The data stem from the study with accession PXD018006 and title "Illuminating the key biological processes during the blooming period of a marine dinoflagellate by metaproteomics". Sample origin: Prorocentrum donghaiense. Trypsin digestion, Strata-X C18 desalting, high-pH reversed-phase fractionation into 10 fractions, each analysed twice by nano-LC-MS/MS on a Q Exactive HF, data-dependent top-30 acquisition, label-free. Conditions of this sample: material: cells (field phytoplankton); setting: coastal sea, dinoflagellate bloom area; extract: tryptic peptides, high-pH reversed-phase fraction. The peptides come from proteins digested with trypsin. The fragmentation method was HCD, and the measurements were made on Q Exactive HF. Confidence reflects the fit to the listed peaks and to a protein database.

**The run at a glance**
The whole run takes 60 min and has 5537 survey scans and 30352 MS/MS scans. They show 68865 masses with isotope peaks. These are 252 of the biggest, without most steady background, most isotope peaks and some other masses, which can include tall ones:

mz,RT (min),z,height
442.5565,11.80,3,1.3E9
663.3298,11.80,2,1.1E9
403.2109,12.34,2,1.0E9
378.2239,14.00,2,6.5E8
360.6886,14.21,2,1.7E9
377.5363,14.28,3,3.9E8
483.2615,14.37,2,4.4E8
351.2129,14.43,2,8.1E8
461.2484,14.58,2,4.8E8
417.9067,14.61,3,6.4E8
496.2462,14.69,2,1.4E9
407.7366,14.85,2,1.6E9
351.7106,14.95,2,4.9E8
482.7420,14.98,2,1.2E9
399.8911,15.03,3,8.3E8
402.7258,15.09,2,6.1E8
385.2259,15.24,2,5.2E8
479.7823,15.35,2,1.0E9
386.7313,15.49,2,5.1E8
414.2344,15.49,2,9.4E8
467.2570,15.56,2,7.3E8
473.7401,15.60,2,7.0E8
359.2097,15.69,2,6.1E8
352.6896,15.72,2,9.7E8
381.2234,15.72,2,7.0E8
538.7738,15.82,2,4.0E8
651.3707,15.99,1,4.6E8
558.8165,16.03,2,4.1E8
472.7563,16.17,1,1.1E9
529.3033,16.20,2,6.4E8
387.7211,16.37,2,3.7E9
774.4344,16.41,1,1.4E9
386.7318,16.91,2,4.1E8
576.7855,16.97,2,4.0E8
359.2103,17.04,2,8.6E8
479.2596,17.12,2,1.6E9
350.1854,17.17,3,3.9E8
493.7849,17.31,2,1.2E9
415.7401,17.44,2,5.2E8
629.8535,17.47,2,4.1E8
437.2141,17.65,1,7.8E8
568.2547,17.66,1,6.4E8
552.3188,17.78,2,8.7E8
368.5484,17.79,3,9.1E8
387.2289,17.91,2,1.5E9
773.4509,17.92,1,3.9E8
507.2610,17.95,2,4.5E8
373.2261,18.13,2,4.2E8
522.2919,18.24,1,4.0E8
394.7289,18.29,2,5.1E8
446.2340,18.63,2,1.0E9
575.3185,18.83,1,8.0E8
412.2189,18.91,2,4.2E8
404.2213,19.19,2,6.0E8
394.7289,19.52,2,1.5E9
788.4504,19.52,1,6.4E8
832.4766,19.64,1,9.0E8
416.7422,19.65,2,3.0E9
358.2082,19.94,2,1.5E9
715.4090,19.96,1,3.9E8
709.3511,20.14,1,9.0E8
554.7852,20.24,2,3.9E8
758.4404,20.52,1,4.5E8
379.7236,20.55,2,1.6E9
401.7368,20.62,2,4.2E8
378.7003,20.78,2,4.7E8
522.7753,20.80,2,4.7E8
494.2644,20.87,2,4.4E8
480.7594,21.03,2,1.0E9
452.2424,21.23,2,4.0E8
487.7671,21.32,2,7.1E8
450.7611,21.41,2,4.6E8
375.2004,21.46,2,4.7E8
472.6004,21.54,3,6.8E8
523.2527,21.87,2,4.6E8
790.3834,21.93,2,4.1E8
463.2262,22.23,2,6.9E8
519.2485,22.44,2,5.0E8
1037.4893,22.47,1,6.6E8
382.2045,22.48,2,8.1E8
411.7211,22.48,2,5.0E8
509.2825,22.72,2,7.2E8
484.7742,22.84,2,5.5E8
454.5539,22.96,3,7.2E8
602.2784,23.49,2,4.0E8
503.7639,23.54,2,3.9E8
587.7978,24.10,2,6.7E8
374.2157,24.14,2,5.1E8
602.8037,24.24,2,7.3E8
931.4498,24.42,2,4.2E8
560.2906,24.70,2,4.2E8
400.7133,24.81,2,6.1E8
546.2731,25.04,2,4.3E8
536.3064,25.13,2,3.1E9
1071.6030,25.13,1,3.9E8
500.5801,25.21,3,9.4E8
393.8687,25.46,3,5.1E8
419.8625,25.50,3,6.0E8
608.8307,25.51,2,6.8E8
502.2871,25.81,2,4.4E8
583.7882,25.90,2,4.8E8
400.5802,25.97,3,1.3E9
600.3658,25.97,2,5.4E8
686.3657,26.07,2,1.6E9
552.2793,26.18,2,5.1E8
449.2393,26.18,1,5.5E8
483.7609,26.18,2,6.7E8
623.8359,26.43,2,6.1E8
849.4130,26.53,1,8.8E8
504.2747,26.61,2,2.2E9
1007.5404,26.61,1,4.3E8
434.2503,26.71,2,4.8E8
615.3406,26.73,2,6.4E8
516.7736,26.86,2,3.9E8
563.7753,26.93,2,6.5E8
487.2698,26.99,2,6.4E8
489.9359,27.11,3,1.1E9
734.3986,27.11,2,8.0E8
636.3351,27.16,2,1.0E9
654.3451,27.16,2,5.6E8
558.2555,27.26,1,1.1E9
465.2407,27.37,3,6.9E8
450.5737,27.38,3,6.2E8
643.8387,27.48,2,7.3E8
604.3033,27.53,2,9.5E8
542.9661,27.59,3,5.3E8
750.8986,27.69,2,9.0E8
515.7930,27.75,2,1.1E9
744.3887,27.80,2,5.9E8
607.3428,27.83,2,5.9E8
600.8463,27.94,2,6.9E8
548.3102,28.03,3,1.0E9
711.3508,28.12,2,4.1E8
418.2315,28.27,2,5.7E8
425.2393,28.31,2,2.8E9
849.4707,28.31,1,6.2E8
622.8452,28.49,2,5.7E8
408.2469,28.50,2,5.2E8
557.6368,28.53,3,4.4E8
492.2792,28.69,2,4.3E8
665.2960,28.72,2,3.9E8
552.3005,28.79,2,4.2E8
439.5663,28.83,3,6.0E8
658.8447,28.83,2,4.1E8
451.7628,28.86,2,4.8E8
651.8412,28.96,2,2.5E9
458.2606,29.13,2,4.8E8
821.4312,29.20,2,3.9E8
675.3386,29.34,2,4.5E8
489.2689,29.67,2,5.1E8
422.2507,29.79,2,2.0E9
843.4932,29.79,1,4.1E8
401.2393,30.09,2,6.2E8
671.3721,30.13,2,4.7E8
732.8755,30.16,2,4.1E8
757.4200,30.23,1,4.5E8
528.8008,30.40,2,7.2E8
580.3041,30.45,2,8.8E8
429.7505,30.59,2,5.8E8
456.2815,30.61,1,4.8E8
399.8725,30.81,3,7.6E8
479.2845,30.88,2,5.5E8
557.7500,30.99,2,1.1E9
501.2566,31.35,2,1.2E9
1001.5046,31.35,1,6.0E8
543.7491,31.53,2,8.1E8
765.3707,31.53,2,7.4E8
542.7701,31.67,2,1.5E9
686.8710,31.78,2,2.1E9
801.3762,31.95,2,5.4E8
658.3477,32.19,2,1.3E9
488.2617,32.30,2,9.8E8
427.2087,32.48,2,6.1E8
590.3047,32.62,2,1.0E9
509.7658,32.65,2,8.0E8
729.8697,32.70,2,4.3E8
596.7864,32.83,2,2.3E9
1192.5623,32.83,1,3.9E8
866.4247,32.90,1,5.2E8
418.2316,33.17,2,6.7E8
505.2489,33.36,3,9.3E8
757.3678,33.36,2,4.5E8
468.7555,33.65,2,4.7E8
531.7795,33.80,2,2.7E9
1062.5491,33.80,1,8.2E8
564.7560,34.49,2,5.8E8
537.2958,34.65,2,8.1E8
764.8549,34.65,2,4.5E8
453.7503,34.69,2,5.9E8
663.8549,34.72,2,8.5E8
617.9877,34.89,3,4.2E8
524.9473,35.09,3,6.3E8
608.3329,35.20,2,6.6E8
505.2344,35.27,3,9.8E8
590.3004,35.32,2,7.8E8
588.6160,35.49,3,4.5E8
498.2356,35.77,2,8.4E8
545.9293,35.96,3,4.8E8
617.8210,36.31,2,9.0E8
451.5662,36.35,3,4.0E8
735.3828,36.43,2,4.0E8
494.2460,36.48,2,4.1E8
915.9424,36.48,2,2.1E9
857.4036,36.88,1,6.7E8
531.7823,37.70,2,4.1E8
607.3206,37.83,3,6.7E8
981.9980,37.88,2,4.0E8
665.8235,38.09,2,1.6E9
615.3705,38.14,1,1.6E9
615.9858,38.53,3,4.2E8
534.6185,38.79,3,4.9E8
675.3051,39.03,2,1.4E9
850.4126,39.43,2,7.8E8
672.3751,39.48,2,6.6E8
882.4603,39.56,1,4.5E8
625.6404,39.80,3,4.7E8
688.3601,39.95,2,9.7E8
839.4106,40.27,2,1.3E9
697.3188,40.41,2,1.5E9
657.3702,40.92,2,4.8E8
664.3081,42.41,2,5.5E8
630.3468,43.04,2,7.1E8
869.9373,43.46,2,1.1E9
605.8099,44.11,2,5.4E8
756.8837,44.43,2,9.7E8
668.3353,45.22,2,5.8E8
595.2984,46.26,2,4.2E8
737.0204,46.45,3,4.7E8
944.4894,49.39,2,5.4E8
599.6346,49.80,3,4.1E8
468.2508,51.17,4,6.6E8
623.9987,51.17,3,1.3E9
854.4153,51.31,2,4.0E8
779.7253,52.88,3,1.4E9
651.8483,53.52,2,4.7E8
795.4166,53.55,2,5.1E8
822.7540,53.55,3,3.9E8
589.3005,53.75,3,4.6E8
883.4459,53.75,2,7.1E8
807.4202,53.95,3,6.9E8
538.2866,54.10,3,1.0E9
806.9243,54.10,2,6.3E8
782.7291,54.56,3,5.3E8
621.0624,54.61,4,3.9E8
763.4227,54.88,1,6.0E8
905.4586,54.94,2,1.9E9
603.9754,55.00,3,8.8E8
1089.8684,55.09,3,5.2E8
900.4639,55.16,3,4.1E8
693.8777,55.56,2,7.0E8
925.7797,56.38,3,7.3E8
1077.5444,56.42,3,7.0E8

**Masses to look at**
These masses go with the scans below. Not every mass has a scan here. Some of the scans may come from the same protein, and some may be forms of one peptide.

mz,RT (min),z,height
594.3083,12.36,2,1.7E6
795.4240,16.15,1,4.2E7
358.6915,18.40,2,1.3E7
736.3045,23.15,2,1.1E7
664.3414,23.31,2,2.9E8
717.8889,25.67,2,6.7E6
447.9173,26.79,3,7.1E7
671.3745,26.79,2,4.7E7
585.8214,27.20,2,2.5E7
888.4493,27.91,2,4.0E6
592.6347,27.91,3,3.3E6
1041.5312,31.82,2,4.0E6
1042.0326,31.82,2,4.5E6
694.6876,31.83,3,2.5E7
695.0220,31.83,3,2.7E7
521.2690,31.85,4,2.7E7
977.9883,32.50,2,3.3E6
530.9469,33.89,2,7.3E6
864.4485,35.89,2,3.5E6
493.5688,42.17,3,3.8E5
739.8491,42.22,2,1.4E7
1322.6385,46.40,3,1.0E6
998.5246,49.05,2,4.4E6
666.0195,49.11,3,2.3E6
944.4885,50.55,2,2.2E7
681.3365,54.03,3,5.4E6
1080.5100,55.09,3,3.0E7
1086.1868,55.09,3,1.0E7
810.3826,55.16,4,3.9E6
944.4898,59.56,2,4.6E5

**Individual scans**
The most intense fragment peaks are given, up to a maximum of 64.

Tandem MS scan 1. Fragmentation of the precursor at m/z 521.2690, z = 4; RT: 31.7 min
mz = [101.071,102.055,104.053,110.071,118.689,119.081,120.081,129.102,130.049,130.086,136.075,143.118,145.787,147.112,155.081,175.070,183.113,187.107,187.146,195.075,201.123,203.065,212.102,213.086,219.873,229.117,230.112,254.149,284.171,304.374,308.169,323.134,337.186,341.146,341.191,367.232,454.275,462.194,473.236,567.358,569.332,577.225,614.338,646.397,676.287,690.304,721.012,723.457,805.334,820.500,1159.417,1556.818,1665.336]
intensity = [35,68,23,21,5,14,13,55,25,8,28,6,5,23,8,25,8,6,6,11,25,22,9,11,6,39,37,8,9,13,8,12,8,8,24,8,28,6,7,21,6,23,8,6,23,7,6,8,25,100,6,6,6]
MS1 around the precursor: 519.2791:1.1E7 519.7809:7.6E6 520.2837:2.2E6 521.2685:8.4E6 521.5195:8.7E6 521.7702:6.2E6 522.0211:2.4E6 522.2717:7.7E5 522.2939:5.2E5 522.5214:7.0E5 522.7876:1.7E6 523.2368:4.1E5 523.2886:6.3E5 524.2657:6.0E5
Matches:
1. DSMKDVEVETQPGVILGHK, very high, 99%
What each peak is: [(147.112, "y1"), (284.171, "y2"), (341.191, "y3"), (454.275, "y4"), (567.358, "y5"), (820.500, "y8"), (203.065, "b2"), (462.194, "b4"), (577.225, "b5"), (676.287, "b6"), (805.334, "b7"), (129.102, "y1-H2O"), (130.086, "y1-NH3"), (175.070, "a2"), (155.081, "int PG"), (201.123, "int VE-CO"), (212.102, "int TQ-H2O"), (229.117, "int VE"), (230.112, "int TQ"), (254.149, "int PGV"), (308.169, "int LGH"), (367.232, "int PGVI"), (101.071, "Q immonium"), (102.055, "E immonium"), (104.053, "M immonium"), (110.071, "H immonium")]

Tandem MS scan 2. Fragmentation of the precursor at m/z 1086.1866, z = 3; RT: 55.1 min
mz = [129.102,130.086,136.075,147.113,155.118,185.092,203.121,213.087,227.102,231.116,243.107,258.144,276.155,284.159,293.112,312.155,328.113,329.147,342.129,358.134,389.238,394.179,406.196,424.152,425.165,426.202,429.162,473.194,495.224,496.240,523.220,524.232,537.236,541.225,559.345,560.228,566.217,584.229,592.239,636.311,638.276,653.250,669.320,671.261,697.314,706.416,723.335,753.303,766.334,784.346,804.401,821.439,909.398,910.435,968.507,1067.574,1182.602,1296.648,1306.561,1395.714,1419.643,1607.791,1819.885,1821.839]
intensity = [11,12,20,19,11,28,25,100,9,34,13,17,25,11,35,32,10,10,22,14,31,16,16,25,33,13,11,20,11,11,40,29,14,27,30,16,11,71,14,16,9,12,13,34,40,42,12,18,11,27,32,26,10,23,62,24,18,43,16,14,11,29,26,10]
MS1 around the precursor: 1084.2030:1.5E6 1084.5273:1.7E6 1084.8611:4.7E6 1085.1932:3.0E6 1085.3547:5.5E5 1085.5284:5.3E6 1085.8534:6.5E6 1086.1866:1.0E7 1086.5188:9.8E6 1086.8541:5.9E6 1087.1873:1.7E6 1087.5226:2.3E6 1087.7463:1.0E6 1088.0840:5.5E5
Matches:
1. VMYEISPEDGGQIP(ox)DPDVNDVFDFGLLEK with an M+2 precursor, moderate, 70%
2. VMYEISP(ox)EDGGQIPDPDVNDVFDFGLLEK with an M+2 precursor, very low, 20%
What each peak is (first sequence): [(147.113, "y1"), (276.155, "y2"), (389.238, "y3"), (559.345, "y5"), (706.416, "y6"), (821.439, "y7"), (968.507, "y8"), (1067.574, "y9"), (1182.602, "y10"), (1296.648, "y11"), (1395.714, "y12"), (1607.791, "y14"), (804.401, "y14 2+"), (231.116, "b2"), (394.179, "b3"), (523.220, "b4"), (636.311, "b5"), (723.335, "b6"), (1306.561, "b12"), (1419.643, "b13"), (129.102, "y1-H2O"), (130.086, "y1-NH3"), (258.144, "y2-H2O"), (203.121, "a2"), (495.224, "a4"), (185.092, "int SP"), (213.087, "int DP"), (227.102, "int PE"), (243.107, "int GGQ"), (293.112, "int YE"), (312.155, "int PDV"), (328.113, "int DPD"), (329.147, "int DVN"), (342.129, "int PED"), (358.134, "int DGGQ"), (406.196, "int YEI"), (424.152, "int MYE"), (429.162, "int SPED"), (537.236, "int MYEI"), (541.225, "int PDVND"), (584.229, "int PEDGGQ"), (136.075, "Y immonium")]

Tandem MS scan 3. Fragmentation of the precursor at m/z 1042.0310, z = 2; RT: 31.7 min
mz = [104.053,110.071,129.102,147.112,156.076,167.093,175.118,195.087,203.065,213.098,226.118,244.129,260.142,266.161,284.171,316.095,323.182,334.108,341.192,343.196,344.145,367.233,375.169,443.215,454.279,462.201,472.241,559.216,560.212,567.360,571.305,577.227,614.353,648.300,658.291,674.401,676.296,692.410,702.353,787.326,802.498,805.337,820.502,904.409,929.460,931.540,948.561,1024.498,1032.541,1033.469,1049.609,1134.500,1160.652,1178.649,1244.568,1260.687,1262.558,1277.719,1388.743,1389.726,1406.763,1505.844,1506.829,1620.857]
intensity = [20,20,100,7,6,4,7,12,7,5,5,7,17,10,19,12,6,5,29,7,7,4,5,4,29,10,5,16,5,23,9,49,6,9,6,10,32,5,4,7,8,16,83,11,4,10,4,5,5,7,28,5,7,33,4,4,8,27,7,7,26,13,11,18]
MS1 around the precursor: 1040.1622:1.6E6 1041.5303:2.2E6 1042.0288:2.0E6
Matches:
1. DSMKDVEVETQPGVILGHK with an M+1 precursor, very high, 99%
What each peak is: [(147.112, "y1"), (284.171, "y2"), (341.192, "y3"), (454.279, "y4"), (567.360, "y5"), (820.502, "y8"), (948.561, "y9"), (1049.609, "y10"), (1178.649, "y11"), (1277.719, "y12"), (1406.763, "y13"), (1620.857, "y15"), (203.065, "b2"), (334.108, "b3"), (462.201, "b4"), (577.227, "b5"), (676.296, "b6"), (805.337, "b7"), (904.409, "b8"), (1134.500, "b10"), (1262.558, "b11"), (129.102, "y1-H2O"), (266.161, "y2-H2O"), (323.182, "y3-H2O"), (931.540, "y9-NH3"), (1260.687, "y12-NH3"), (1388.743, "y13-H2O"), (1389.726, "y13-NH3"), (316.095, "b3-H2O"), (559.216, "b5-H2O"), (658.291, "b6-H2O"), (787.326, "b7-H2O"), (648.300, "a6"), (167.093, "int GH-CO"), (195.087, "int GH"), (226.118, "int QP"), (244.129, "int KD"), (260.142, "int MK"), (343.196, "int KDV"), (344.145, "int DVE"), (367.233, "int PGVI"), (375.169, "int MKD"), (443.215, "int DVEV"), (472.241, "int KDVE"), (104.053, "M immonium"), (110.071, "H immonium")]

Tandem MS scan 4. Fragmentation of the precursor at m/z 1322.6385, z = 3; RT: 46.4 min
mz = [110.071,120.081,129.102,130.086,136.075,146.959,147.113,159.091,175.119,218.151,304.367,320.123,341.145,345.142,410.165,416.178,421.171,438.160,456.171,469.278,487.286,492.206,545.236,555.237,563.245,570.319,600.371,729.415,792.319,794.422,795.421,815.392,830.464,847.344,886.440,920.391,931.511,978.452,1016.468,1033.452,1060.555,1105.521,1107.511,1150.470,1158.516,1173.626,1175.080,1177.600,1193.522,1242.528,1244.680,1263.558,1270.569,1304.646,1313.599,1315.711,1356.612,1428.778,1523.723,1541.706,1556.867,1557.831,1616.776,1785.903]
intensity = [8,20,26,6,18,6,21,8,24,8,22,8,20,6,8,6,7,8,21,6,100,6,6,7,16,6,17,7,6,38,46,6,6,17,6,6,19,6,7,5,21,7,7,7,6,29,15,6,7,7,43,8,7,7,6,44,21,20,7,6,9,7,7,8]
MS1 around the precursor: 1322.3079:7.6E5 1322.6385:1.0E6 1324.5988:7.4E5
Matches: unassigned

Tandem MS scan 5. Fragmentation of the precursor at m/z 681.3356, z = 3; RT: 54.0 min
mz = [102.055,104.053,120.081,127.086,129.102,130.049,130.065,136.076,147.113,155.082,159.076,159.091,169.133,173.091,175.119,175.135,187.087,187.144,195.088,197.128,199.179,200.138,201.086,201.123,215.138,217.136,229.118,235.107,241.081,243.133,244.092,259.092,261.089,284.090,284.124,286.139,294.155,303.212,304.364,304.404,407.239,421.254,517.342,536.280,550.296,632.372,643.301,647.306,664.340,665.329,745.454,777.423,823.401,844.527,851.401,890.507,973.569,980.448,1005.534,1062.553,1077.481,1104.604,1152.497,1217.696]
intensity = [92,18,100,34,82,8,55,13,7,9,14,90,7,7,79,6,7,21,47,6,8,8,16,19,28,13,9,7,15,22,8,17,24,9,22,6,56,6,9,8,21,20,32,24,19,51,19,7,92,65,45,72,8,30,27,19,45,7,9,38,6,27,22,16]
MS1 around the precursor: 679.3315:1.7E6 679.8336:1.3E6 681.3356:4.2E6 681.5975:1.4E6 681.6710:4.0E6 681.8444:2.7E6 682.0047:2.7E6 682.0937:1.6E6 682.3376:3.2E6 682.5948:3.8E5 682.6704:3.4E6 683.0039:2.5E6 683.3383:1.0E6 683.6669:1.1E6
Matches:
1. GHVIEEWEGDLLNEFVR, very high, 99%
What each peak is: [(175.119, "y1"), (421.254, "y3"), (550.296, "y4"), (664.340, "y5"), (777.423, "y6"), (890.507, "y7"), (1005.534, "y8"), (1062.553, "y9"), (195.088, "b2"), (294.155, "b3"), (407.239, "b4"), (536.280, "b5"), (665.329, "b6"), (851.401, "b7"), (980.448, "b8"), (1152.497, "b10"), (647.306, "b6-H2O"), (201.123, "int DL-CO"), (215.138, "int IE-CO"), (229.118, "int DL"), (241.081, "int EE-H2O"), (243.133, "int IE"), (244.092, "int NE"), (259.092, "int EE"), (286.139, "int GDL"), (102.055, "E immonium"), (120.081, "F immonium"), (159.091, "W immonium")]

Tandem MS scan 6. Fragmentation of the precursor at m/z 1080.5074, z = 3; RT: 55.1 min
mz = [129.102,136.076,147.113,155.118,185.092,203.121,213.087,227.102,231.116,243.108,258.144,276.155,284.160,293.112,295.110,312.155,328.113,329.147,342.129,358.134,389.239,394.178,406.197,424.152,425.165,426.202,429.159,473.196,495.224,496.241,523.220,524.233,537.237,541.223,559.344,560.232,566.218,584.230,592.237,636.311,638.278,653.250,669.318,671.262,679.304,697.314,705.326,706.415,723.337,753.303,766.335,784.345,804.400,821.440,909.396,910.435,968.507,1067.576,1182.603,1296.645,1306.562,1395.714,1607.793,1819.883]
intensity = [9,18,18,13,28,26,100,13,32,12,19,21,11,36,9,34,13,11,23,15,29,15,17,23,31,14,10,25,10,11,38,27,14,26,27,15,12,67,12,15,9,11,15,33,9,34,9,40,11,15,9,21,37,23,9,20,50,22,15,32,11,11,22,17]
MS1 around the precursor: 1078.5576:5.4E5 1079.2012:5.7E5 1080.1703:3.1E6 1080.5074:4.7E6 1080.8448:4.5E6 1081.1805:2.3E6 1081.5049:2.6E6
Matches:
1. VMYEISPEDGGQIPDPDVNDVFDFGLLEK with an M+1 precursor, very high, 99%
What each peak is: [(147.113, "y1"), (276.155, "y2"), (389.239, "y3"), (559.344, "y5"), (706.415, "y6"), (821.440, "y7"), (968.507, "y8"), (1067.576, "y9"), (1182.603, "y10"), (1296.645, "y11"), (1395.714, "y12"), (1607.793, "y14"), (804.400, "y14 2+"), (1819.883, "y16"), (910.435, "y16 2+"), (231.116, "b2"), (394.178, "b3"), (523.220, "b4"), (636.311, "b5"), (723.337, "b6"), (1306.562, "b12"), (129.102, "y1-H2O"), (258.144, "y2-H2O"), (705.326, "b6-H2O"), (203.121, "a2"), (495.224, "a4"), (185.092, "int SP"), (213.087, "int PD"), (227.102, "int PE"), (243.108, "int GGQ"), (293.112, "int YE"), (295.110, "int MY"), (312.155, "int PDV"), (328.113, "int DPD"), (329.147, "int DVN"), (342.129, "int PED"), (358.134, "int DGGQ"), (406.197, "int YEI"), (424.152, "int MYE"), (425.165, "int PDPD"), (429.159, "int SPED"), (524.233, "int PDPDV"), (537.237, "int MYEI"), (541.223, "int PDVND"), (584.230, "int PEDGGQ"), (638.278, "int PDPDVN"), (136.076, "Y immonium")]

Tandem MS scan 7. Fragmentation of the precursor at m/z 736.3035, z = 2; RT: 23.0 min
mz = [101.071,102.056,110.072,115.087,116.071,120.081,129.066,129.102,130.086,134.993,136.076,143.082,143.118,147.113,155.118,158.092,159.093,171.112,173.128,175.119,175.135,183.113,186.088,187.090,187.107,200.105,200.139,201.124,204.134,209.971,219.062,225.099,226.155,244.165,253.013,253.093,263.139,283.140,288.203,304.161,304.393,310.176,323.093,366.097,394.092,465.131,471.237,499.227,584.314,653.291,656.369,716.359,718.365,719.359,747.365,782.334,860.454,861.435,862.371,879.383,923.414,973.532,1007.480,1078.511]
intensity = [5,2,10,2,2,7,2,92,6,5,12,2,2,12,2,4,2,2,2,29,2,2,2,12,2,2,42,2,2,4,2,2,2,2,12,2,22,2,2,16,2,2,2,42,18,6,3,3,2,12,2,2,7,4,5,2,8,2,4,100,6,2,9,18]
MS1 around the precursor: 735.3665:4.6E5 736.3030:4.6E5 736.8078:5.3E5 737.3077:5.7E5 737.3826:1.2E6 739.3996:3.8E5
Matches: unknown

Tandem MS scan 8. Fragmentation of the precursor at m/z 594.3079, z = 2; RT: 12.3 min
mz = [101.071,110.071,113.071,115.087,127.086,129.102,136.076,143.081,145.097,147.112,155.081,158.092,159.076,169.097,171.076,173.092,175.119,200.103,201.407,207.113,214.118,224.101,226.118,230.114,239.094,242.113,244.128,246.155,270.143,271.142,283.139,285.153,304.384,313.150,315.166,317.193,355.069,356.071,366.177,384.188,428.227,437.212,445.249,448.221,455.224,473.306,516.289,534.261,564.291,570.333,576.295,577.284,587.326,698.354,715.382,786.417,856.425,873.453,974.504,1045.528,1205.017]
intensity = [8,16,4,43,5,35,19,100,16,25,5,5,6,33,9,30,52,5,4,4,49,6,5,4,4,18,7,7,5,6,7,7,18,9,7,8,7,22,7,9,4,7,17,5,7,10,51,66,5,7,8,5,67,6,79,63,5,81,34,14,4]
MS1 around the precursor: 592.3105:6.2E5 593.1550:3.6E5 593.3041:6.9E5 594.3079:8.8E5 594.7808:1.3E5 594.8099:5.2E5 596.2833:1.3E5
Matches:
1. AAATSAQAAQAAR, very high, 99%
What each peak is: [(175.119, "y1"), (246.155, "y2"), (317.193, "y3"), (445.249, "y4"), (516.289, "y5"), (587.326, "y6"), (715.382, "y7"), (786.417, "y8"), (873.453, "y9"), (974.504, "y10"), (1045.528, "y11"), (143.081, "b2"), (214.118, "b3"), (315.166, "b4"), (158.092, "y1-NH3"), (428.227, "y4-NH3"), (698.354, "y7-NH3"), (856.425, "y9-NH3"), (384.188, "b5-H2O"), (455.224, "b6-H2O"), (115.087, "a2"), (145.097, "int AT-CO"), (155.081, "int AT-H2O"), (159.076, "int SA"), (173.092, "int AT"), (200.103, "int AQ"), (226.118, "int AAT-H2O"), (244.128, "int AAT"), (271.142, "int AQA"), (101.071, "Q immonium")]

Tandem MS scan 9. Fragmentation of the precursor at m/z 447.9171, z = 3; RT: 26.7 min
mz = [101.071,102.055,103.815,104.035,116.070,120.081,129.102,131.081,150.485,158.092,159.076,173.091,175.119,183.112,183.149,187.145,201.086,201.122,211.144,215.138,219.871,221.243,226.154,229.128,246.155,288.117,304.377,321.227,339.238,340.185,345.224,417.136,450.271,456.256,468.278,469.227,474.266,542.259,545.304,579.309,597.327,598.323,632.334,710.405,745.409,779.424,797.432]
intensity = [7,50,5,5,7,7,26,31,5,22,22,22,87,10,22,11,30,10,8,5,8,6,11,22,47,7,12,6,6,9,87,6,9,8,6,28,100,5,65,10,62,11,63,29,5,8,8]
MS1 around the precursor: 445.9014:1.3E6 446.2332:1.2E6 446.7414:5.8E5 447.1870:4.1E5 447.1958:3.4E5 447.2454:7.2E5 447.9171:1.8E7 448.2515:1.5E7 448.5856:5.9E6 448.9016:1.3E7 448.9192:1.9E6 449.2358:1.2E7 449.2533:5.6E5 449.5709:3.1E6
Matches:
1. KPLEELSAEVAR, very high, 99%
What each peak is: [(175.119, "y1"), (246.155, "y2"), (345.224, "y3"), (474.266, "y4"), (545.304, "y5"), (632.334, "y6"), (745.409, "y7"), (226.154, "b2"), (339.238, "b3"), (468.278, "b4"), (597.327, "b5"), (710.405, "b6"), (797.432, "b7"), (158.092, "y1-NH3"), (229.128, "y2-NH3"), (456.256, "y4-H2O"), (598.323, "y11-H2O 2+"), (321.227, "b3-H2O"), (450.271, "b4-H2O"), (579.309, "b5-H2O"), (779.424, "b7-H2O"), (131.081, "int SA-CO"), (159.076, "int SA"), (173.091, "int AE-CO"), (183.112, "int LS-H2O"), (183.149, "int PL-CO"), (201.086, "int AE"), (201.122, "int LS"), (211.144, "int PL"), (288.117, "int SAE"), (340.185, "int PLE"), (469.227, "int PLEE"), (102.055, "E immonium")]

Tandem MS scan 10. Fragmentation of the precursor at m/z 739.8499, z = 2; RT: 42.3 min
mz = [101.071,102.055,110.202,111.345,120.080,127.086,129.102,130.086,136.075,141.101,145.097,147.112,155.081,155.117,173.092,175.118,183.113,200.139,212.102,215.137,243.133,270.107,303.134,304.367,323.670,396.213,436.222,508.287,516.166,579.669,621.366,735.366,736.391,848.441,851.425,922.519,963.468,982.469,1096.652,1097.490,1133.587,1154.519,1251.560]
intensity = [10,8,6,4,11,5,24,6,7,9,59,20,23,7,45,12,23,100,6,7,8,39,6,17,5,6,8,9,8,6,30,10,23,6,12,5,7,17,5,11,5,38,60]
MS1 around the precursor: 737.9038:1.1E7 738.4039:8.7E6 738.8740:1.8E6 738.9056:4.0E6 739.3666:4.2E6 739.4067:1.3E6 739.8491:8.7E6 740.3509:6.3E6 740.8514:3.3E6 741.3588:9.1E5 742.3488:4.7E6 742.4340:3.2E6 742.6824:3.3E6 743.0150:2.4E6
Matches:
1. NLPGDMDDLGLYR, very high, 99%
What each peak is: [(175.118, "y1"), (508.287, "y4"), (621.366, "y5"), (736.391, "y6"), (851.425, "y7"), (982.469, "y8"), (1097.490, "y9"), (1154.519, "y10"), (1251.560, "y11"), (200.139, "a2"), (127.086, "int PG-CO"), (155.081, "int PG"), (270.107, "int PGD"), (136.075, "Y immonium")]

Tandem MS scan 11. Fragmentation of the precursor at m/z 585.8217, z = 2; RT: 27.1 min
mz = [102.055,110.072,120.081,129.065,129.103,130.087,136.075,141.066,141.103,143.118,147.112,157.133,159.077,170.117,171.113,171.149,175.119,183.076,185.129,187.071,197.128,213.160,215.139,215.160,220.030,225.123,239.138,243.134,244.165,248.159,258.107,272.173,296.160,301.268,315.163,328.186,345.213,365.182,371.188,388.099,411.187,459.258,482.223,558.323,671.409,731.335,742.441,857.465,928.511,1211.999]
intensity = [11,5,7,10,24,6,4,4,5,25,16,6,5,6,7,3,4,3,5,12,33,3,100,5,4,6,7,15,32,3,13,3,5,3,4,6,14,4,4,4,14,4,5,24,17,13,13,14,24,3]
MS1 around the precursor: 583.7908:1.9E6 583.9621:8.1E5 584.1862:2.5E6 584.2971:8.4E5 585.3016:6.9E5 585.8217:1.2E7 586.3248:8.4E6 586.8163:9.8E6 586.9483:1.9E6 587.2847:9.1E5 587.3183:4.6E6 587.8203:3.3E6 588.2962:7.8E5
Matches:
1. EIADAIVNTPK, very high, 99%
What each peak is: [(147.112, "y1"), (244.165, "y2"), (345.213, "y3"), (459.258, "y4"), (558.323, "y5"), (671.409, "y6"), (742.441, "y7"), (857.465, "y8"), (928.511, "y9"), (243.134, "b2"), (129.103, "y1-H2O"), (130.087, "y1-NH3"), (328.186, "y3-NH3"), (225.123, "b2-H2O"), (296.160, "b3-H2O"), (411.187, "b4-H2O"), (482.223, "b5-H2O"), (102.055, "a1"), (215.139, "a2"), (157.133, "int IA-CO"), (159.077, "int AD-CO"), (185.129, "int IA"), (187.071, "int AD"), (213.160, "int IV"), (258.107, "int ADA")]

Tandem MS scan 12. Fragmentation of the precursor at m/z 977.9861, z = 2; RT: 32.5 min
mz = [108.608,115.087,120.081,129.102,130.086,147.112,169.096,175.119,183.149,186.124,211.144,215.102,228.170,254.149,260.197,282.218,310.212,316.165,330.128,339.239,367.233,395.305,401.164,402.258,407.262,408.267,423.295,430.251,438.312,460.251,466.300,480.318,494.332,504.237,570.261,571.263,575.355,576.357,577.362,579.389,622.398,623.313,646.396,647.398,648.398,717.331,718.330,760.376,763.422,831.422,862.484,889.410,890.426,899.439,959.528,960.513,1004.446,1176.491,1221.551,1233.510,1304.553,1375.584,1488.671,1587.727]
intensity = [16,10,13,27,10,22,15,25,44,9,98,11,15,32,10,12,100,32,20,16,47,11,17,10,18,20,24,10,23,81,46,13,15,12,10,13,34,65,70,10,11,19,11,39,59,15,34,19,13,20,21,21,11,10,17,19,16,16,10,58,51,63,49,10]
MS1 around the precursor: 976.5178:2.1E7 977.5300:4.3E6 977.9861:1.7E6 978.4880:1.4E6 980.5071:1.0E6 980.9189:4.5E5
Matches:
1. GVPLVIAAGGDDEHYPSTR with an M+1 precursor, very high, 99%
What each peak is: [(175.119, "y1"), (460.251, "y4"), (623.313, "y5"), (760.376, "y6"), (889.410, "y7"), (1004.446, "y8"), (1176.491, "y10"), (1233.510, "y11"), (1304.553, "y12"), (1375.584, "y13"), (1488.671, "y14"), (1587.727, "y15"), (899.439, "y17 2+"), (254.149, "b3"), (367.233, "b4"), (466.300, "b5"), (579.389, "b6"), (890.426, "b18 2+"), (129.102, "a2"), (339.239, "a4"), (310.212, "int VPL"), (423.295, "int PLVI"), (494.332, "int PLVIA")]

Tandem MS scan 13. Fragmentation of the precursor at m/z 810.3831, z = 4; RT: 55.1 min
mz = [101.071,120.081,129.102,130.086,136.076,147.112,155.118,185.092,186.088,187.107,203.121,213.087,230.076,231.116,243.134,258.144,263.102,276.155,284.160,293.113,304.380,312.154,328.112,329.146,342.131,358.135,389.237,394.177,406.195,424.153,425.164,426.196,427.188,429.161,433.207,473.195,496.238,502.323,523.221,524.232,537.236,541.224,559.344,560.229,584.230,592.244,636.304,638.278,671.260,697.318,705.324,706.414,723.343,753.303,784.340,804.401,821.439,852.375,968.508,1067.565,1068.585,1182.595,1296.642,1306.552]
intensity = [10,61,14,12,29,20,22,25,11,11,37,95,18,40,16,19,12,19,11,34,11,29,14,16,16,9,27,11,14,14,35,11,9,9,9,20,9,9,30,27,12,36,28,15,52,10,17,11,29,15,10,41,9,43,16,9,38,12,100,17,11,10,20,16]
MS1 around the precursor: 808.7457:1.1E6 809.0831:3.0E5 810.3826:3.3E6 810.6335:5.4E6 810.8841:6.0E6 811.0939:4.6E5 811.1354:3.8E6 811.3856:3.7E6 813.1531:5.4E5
Matches:
1. VMYEISPEDGGQIPDPDVNDVFDFGLLEK, very high, 99%
What each peak is: [(147.112, "y1"), (276.155, "y2"), (389.237, "y3"), (502.323, "y4"), (559.344, "y5"), (706.414, "y6"), (821.439, "y7"), (968.508, "y8"), (1067.565, "y9"), (1182.595, "y10"), (1296.642, "y11"), (804.401, "y14 2+"), (231.116, "b2"), (394.177, "b3"), (523.221, "b4"), (636.304, "b5"), (723.343, "b6"), (1306.552, "b12"), (129.102, "y1-H2O"), (130.086, "y1-NH3"), (258.144, "y2-H2O"), (705.324, "b6-H2O"), (203.121, "a2"), (185.092, "int SP"), (186.088, "int GQ"), (213.087, "int PD"), (230.076, "int ND"), (243.134, "int EI"), (263.102, "int FD"), (293.113, "int YE"), (312.154, "int PDV"), (328.112, "int DPD"), (329.146, "int DVN"), (342.131, "int PED"), (358.135, "int DGGQ"), (406.195, "int YEI"), (424.153, "int MYE"), (425.164, "int PDPD"), (426.196, "int PDVN"), (429.161, "int SPED"), (433.207, "int DFGL"), (524.232, "int PDPDV"), (537.236, "int MYEI"), (541.224, "int PDVND"), (584.230, "int PEDGGQ"), (638.278, "int PDPDVN"), (101.071, "Q immonium"), (120.081, "F immonium"), (136.076, "Y immonium")]

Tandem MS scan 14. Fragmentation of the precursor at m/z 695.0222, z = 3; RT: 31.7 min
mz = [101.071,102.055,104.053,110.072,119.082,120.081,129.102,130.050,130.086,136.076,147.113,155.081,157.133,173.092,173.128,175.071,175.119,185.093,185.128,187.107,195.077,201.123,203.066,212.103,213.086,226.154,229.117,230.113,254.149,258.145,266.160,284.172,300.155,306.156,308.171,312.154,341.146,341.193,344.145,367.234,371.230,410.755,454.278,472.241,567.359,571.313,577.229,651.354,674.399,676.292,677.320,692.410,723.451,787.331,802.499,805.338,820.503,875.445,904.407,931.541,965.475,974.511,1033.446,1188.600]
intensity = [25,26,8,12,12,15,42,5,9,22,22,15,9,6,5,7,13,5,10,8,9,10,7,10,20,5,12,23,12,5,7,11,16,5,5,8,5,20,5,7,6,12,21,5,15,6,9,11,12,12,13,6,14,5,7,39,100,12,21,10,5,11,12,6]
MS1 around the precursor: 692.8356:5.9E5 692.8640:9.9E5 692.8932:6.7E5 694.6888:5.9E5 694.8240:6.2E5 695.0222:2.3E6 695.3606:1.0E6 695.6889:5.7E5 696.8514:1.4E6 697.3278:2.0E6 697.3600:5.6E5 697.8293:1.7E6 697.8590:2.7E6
Matches:
1. DSMKDVEVETQPGVILGHK with an M+1 precursor, very high, 98%
What each peak is: [(147.113, "y1"), (284.172, "y2"), (341.193, "y3"), (454.278, "y4"), (567.359, "y5"), (723.451, "y7"), (820.503, "y8"), (410.755, "y8 2+"), (203.066, "b2"), (577.229, "b5"), (676.292, "b6"), (805.338, "b7"), (904.407, "b8"), (1033.446, "b9"), (129.102, "y1-H2O"), (130.086, "y1-NH3"), (266.160, "y2-H2O"), (931.541, "y9-NH3"), (787.331, "b7-H2O"), (175.071, "a2"), (155.081, "int PG"), (201.123, "int VE-CO"), (212.103, "int TQ-H2O"), (229.117, "int VE"), (230.113, "int TQ"), (254.149, "int PGV"), (308.171, "int LGH"), (344.145, "int DVE"), (367.234, "int PGVI"), (472.241, "int KDVE"), (101.071, "Q immonium"), (102.055, "E immonium"), (104.053, "M immonium"), (110.072, "H immonium")]

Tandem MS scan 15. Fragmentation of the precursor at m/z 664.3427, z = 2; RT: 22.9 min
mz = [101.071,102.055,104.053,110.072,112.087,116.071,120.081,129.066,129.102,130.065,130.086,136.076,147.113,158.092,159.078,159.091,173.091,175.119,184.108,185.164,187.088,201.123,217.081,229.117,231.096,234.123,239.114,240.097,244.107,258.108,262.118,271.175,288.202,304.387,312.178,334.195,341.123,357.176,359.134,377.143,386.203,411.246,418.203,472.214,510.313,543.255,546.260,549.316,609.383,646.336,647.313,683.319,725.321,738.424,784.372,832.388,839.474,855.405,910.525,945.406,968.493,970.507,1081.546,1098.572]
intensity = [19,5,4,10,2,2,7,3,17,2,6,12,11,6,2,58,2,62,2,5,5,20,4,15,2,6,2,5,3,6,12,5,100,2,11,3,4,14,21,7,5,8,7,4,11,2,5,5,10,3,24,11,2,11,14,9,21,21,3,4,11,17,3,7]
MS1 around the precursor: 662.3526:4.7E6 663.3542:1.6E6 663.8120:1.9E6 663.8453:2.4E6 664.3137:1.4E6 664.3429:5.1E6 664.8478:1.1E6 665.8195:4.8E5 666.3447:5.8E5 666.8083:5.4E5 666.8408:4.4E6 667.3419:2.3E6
Matches:
1. VEQMTEVVVHR with an M+1 precursor, very high, 99%
What each peak is: [(175.119, "y1"), (312.178, "y2"), (411.246, "y3"), (510.313, "y4"), (609.383, "y5"), (738.424, "y6"), (839.474, "y7"), (970.507, "y8"), (1098.572, "y9"), (229.117, "b2"), (357.176, "b3"), (158.092, "y1-NH3"), (1081.546, "y9-NH3"), (201.123, "a2"), (101.071, "Q immonium"), (102.055, "E immonium"), (104.053, "M immonium"), (110.072, "H immonium"), (112.087, "R-NH3 immonium")]

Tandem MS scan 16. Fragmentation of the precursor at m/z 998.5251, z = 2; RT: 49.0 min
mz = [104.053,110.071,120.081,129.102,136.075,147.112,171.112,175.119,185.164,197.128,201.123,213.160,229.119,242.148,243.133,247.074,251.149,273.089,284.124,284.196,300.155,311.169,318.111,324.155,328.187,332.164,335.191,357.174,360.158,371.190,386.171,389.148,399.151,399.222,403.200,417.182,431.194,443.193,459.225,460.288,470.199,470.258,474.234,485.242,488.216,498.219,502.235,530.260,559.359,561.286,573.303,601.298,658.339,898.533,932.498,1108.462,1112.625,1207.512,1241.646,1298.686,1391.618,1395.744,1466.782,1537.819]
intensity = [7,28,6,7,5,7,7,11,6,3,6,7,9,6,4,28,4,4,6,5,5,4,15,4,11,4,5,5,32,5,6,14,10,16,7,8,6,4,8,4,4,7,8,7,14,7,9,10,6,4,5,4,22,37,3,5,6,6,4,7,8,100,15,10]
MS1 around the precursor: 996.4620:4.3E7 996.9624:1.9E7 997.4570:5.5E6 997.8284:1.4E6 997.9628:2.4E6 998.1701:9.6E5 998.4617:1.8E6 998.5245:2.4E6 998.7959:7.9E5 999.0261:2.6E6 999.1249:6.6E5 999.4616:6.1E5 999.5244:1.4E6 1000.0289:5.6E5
Matches:
1. MDIVAAPGEDVPLEVTALR, very high, 99%
What each peak is: [(175.119, "y1"), (460.288, "y4"), (559.359, "y5"), (898.533, "y8"), (1112.625, "y10"), (1298.686, "y12"), (1395.744, "y13"), (1466.782, "y14"), (1537.819, "y15"), (247.074, "b2"), (360.158, "b3"), (459.225, "b4"), (530.260, "b5"), (601.298, "b6"), (332.164, "a3"), (573.303, "a6"), (171.112, "int VA"), (185.164, "int IV-CO"), (197.128, "int VP"), (201.123, "int VT"), (213.160, "int IV"), (229.119, "int DI"), (242.148, "int VAA"), (243.133, "int LE"), (284.124, "int PGE"), (284.196, "int IVA"), (328.187, "int DIV"), (399.151, "int PGED"), (399.222, "int DIVA"), (498.219, "int PGEDV"), (104.053, "M immonium")]

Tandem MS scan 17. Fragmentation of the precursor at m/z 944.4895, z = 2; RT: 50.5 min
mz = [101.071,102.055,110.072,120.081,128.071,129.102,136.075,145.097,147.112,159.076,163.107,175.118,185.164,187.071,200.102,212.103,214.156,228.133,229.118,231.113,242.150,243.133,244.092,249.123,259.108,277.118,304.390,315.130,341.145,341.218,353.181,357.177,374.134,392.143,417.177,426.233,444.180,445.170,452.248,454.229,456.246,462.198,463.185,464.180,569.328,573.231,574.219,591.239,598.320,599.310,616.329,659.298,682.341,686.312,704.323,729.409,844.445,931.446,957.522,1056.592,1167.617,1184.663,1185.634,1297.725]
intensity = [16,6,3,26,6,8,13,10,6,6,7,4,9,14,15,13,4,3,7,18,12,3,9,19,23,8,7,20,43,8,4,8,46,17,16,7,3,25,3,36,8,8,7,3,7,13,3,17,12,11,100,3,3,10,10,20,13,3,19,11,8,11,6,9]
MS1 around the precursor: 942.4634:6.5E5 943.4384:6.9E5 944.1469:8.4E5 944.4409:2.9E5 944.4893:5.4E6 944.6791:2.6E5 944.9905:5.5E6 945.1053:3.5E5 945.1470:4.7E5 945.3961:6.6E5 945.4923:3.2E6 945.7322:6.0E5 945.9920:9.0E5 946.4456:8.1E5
Matches:
1. EFDAQIQVLDIP(ox)NEIK, moderate, 70%
What each peak is: [(147.112, "y1"), (616.329, "y5"), (729.409, "y6"), (844.445, "y7"), (957.522, "y8"), (1056.592, "y9"), (1184.663, "y10"), (1297.725, "y11"), (277.118, "b2"), (392.143, "b3"), (463.185, "b4"), (591.239, "b5"), (704.323, "b6"), (931.446, "b8"), (129.102, "y1-H2O"), (598.320, "y5-H2O"), (599.310, "y5-NH3"), (1167.617, "y10-NH3"), (259.108, "b2-H2O"), (374.134, "b3-H2O"), (445.170, "b4-H2O"), (573.231, "b5-H2O"), (574.219, "b5-NH3"), (686.312, "b6-H2O"), (102.055, "a1"), (249.123, "a2"), (159.076, "int DA-CO"), (187.071, "int DA"), (200.102, "int AQ"), (214.156, "int QI-CO"), (228.133, "int QV"), (229.118, "int LD"), (242.150, "int QI"), (243.133, "int EI"), (244.092, "int NE"), (315.130, "int DAQ"), (341.218, "int IQV"), (357.177, "int NEI"), (456.246, "int QVLD"), (462.198, "int FDAQ"), (101.071, "Q immonium"), (120.081, "F immonium")]

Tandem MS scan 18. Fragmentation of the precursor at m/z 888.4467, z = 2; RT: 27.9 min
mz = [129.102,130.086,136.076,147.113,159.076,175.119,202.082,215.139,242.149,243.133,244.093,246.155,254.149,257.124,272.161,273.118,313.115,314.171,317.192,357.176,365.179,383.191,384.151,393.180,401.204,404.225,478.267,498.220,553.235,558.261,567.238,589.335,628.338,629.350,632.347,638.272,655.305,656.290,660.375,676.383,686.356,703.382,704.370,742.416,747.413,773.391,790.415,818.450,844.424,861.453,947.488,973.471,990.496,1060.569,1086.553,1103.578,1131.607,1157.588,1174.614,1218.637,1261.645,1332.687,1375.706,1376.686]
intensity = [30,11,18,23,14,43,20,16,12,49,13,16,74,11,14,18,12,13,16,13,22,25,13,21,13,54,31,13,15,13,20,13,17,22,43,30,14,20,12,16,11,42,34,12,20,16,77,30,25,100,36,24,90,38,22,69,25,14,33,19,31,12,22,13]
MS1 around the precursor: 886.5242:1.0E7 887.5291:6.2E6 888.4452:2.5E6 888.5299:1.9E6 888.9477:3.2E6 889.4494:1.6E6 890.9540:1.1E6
Matches:
1. GTLENSALEASAGK(carb)SAAR, high, 90%
What each peak is: [(175.119, "y1"), (246.155, "y2"), (317.192, "y3"), (404.225, "y4"), (632.347, "y6"), (703.382, "y7"), (790.415, "y8"), (861.453, "y9"), (990.496, "y10"), (1103.578, "y11"), (1174.614, "y12"), (1261.645, "y13"), (159.076, "b2"), (272.161, "b3"), (401.204, "b4"), (686.356, "y7-NH3"), (773.391, "y8-NH3"), (844.424, "y9-NH3"), (973.471, "y10-NH3"), (1086.553, "y11-NH3"), (1157.588, "y12-NH3"), (254.149, "b3-H2O"), (383.191, "b4-H2O"), (498.220, "b5-NH3"), (655.305, "b7-H2O"), (656.290, "b7-NH3"), (202.082, "int NS"), (215.139, "int TL"), (243.133, "int LE"), (244.093, "int EN"), (273.118, "int NSA"), (314.171, "int ALE"), (357.176, "int LEN")]

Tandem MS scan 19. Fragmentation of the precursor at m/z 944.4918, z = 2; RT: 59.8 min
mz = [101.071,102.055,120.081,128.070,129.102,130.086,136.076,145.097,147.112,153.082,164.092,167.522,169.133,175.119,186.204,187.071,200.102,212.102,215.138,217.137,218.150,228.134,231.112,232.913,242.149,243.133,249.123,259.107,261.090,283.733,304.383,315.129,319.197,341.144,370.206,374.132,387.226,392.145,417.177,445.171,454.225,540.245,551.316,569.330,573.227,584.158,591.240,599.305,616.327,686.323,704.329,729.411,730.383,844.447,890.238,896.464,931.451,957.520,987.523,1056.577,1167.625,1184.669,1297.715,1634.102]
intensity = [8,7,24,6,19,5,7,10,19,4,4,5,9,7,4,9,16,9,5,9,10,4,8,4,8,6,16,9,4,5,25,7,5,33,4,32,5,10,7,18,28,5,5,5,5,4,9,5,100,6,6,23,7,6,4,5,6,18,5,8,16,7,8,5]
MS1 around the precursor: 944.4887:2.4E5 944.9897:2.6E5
Matches:
1. EFDAQIQVLDIP(ox)NEIK, moderate, 70%
What each peak is: [(147.112, "y1"), (616.327, "y5"), (729.411, "y6"), (844.447, "y7"), (957.520, "y8"), (1056.577, "y9"), (1184.669, "y10"), (1297.715, "y11"), (392.145, "b3"), (591.240, "b5"), (704.329, "b6"), (931.451, "b8"), (129.102, "y1-H2O"), (130.086, "y1-NH3"), (599.305, "y5-NH3"), (1167.625, "y10-NH3"), (259.107, "b2-H2O"), (374.132, "b3-H2O"), (445.171, "b4-H2O"), (573.227, "b5-H2O"), (686.323, "b6-H2O"), (102.055, "a1"), (249.123, "a2"), (187.071, "int DA"), (200.102, "int AQ"), (215.138, "int EI-CO"), (228.134, "int QV"), (242.149, "int QI"), (243.133, "int EI"), (315.129, "int DAQ"), (370.206, "int QIQ"), (101.071, "Q immonium"), (120.081, "F immonium")]

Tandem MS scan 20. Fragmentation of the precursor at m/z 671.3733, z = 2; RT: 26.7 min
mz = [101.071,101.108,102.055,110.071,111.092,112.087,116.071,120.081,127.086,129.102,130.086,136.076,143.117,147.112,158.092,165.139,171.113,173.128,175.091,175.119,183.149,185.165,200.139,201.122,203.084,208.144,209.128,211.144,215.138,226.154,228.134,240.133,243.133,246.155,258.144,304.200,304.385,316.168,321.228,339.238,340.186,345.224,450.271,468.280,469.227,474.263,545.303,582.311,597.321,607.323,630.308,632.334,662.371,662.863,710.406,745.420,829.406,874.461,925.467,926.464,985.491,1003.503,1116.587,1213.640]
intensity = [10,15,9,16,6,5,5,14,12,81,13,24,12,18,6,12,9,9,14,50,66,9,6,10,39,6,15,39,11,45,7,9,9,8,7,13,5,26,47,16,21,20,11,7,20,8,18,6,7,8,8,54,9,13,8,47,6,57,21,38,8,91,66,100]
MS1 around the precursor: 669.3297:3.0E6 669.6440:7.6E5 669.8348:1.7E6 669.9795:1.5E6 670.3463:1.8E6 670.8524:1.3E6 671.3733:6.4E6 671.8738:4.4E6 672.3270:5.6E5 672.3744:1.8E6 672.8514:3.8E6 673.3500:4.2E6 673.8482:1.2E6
Same neutral mass as scan 9, at another charge and at about the same time. Recurring here: that scan's b6, y1, y2, y3, y4, y5, y6 and y7.
Matches:
1. KPLEELSAEVAR, very high, 99%
What each peak is: [(175.119, "y1"), (246.155, "y2"), (345.224, "y3"), (474.263, "y4"), (545.303, "y5"), (632.334, "y6"), (745.420, "y7"), (874.461, "y8"), (1003.503, "y9"), (1116.587, "y10"), (1213.640, "y11"), (607.323, "y11 2+"), (226.154, "b2"), (339.238, "b3"), (468.280, "b4"), (597.321, "b5"), (710.406, "b6"), (158.092, "y1-NH3"), (985.491, "y9-H2O"), (208.144, "b2-H2O"), (209.128, "b2-NH3"), (321.228, "b3-H2O"), (450.271, "b4-H2O"), (101.108, "a1"), (662.371, "precursor-H2O 2+"), (662.863, "precursor-NH3 2+"), (143.117, "int VA-CO"), (171.113, "int VA"), (173.128, "int LS-CO"), (183.149, "int PL-CO"), (201.122, "int LS"), (211.144, "int PL"), (215.138, "int LE-CO"), (243.133, "int LE"), (340.186, "int PLE"), (469.227, "int PLEE"), (582.311, "int PLEEL"), (102.055, "E immonium"), (112.087, "R-NH3 immonium")]

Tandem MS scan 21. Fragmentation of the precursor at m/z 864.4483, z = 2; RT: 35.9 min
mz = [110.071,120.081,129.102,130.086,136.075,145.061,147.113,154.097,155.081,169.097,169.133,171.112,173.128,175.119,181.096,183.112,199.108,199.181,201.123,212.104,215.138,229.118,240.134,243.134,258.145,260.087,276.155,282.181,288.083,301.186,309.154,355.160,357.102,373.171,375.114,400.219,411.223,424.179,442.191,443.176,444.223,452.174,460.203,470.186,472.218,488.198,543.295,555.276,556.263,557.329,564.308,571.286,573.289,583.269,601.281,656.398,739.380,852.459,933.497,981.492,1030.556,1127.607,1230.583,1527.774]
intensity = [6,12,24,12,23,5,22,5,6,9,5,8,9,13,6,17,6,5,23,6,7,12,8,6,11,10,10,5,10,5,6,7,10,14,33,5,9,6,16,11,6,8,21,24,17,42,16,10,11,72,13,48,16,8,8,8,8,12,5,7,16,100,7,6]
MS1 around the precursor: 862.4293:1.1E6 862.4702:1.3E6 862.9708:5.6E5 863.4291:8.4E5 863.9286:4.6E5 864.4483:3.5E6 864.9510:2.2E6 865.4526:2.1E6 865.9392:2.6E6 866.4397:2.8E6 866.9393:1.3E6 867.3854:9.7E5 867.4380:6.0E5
Matches:
1. LSGDDIPPNYVPAIEK, very high, 99%
What each peak is: [(147.113, "y1"), (276.155, "y2"), (557.329, "y5"), (656.398, "y6"), (933.497, "y8"), (1030.556, "y9"), (1127.607, "y10"), (564.308, "y10 2+"), (1527.774, "y14"), (201.123, "b2"), (258.145, "b3"), (373.171, "b4"), (488.198, "b5"), (601.281, "b6"), (129.102, "y1-H2O"), (130.086, "y1-NH3"), (183.112, "b2-H2O"), (240.134, "b3-H2O"), (355.160, "b4-H2O"), (470.186, "b5-H2O"), (583.269, "b6-H2O"), (173.128, "a2"), (460.203, "a5"), (573.289, "a6"), (145.061, "int SG"), (169.097, "int PA"), (212.104, "int PN"), (215.138, "int IE-CO"), (229.118, "int DI"), (243.134, "int IE"), (260.087, "int SGD"), (282.181, "int PAI"), (288.083, "int GDD"), (309.154, "int PPN"), (375.114, "int SGDD"), (411.223, "int PAIE"), (472.218, "int PPNY"), (571.286, "int PPNYV"), (136.075, "Y immonium")]

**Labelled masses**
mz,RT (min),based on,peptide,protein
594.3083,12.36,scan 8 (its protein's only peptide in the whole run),AAATSAQAAQAAR,CobW C-terminal domain-containing protein (A0ABN9V2B9) (rests on one peptide)
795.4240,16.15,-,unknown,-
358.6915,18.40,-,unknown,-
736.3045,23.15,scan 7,unknown,-
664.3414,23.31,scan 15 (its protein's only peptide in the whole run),VEQMTEVVVHR with an M+1 precursor,Band 7 domain-containing protein (A0ABN9UBD4) (rests on one peptide)
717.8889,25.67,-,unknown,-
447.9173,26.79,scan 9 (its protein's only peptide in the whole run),KPLEELSAEVAR,peptidylprolyl isomerase (A0ABN9VK20) (rests on one peptide)
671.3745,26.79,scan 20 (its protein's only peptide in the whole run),KPLEELSAEVAR,peptidylprolyl isomerase (A0ABN9VK20) (rests on one peptide)
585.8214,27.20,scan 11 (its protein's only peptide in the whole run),EIADAIVNTPK,Uncharacterized protein (A0ABN9QIU7) (rests on one peptide)
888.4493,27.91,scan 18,GTLENSALEASAGK(carb)SAAR,Caffeoyl-CoA O-methyltransferase (A0ABN9QDI3)
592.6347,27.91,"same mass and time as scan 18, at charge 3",GTLENSALEASAGK(carb)SAAR,Caffeoyl-CoA O-methyltransferase (A0ABN9QDI3)
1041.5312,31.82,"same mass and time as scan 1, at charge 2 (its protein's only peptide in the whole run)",DSMKDVEVETQPGVILGHK,Histidinol dehydrogenase (A0ABN9UG52) (rests on one peptide)
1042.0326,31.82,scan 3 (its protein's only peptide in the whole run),DSMKDVEVETQPGVILGHK with an M+1 precursor,Histidinol dehydrogenase (A0ABN9UG52) (rests on one peptide)
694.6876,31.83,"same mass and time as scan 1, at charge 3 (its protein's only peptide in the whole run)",DSMKDVEVETQPGVILGHK,Histidinol dehydrogenase (A0ABN9UG52) (rests on one peptide)
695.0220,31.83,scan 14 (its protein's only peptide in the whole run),DSMKDVEVETQPGVILGHK with an M+1 precursor,Histidinol dehydrogenase (A0ABN9UG52) (rests on one peptide)
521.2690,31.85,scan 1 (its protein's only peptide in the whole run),DSMKDVEVETQPGVILGHK,Histidinol dehydrogenase (A0ABN9UG52) (rests on one peptide)
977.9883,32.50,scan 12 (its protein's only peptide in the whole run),GVPLVIAAGGDDEHYPSTR with an M+1 precursor,PARP (A0ABN9T2U0) (rests on one peptide)
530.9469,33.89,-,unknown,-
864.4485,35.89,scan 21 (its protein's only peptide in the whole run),LSGDDIPPNYVPAIEK,"Elongation factor G, mitochondrial (A0ABN9WAH8) (rests on one peptide)"
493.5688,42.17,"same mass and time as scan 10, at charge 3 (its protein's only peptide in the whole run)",NLPGDMDDLGLYR,RRM domain-containing protein (A0ABN9UYW2) (rests on one peptide)
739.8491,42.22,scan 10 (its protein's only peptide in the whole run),NLPGDMDDLGLYR,RRM domain-containing protein (A0ABN9UYW2) (rests on one peptide)
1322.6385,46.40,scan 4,unknown,-
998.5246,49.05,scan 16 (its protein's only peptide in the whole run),MDIVAAPGEDVPLEVTALR,tRNA-guanine(15) transglycosylase-like domain-containing protein (A0ABN9XTI3) (rests on one peptide)
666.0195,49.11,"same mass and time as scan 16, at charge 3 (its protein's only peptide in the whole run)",MDIVAAPGEDVPLEVTALR,tRNA-guanine(15) transglycosylase-like domain-containing protein (A0ABN9XTI3) (rests on one peptide)
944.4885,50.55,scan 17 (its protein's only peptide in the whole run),EFDAQIQVLDIP(ox)NEIK (uncertain),"Tr-type G domain-containing protein (A0ABN9TWG1), if the peptide is right (rests on one peptide)"
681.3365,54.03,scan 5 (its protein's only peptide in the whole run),GHVIEEWEGDLLNEFVR,Phospholipase/carboxylesterase/thioesterase domain-containing protein (A0ABN9X552) (rests on one peptide)
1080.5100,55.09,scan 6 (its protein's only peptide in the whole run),VMYEISPEDGGQIPDPDVNDVFDFGLLEK with an M+1 precursor,"Cytochrome c oxidase subunit 5B, mitochondrial (A0ABN9T5J3) (rests on one peptide)"
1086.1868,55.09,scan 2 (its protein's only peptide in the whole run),VMYEISPEDGGQIP(ox)DPDVNDVFDFGLLEK with an M+2 precursor (site uncertain),"Cytochrome c oxidase subunit 5B, mitochondrial (A0ABN9T5J3) (rests on one peptide)"
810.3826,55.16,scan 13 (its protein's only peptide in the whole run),VMYEISPEDGGQIPDPDVNDVFDFGLLEK,"Cytochrome c oxidase subunit 5B, mitochondrial (A0ABN9T5J3) (rests on one peptide)"
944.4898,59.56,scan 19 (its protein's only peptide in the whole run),EFDAQIQVLDIP(ox)NEIK (uncertain),"Tr-type G domain-containing protein (A0ABN9TWG1), if the peptide is right (rests on one peptide)"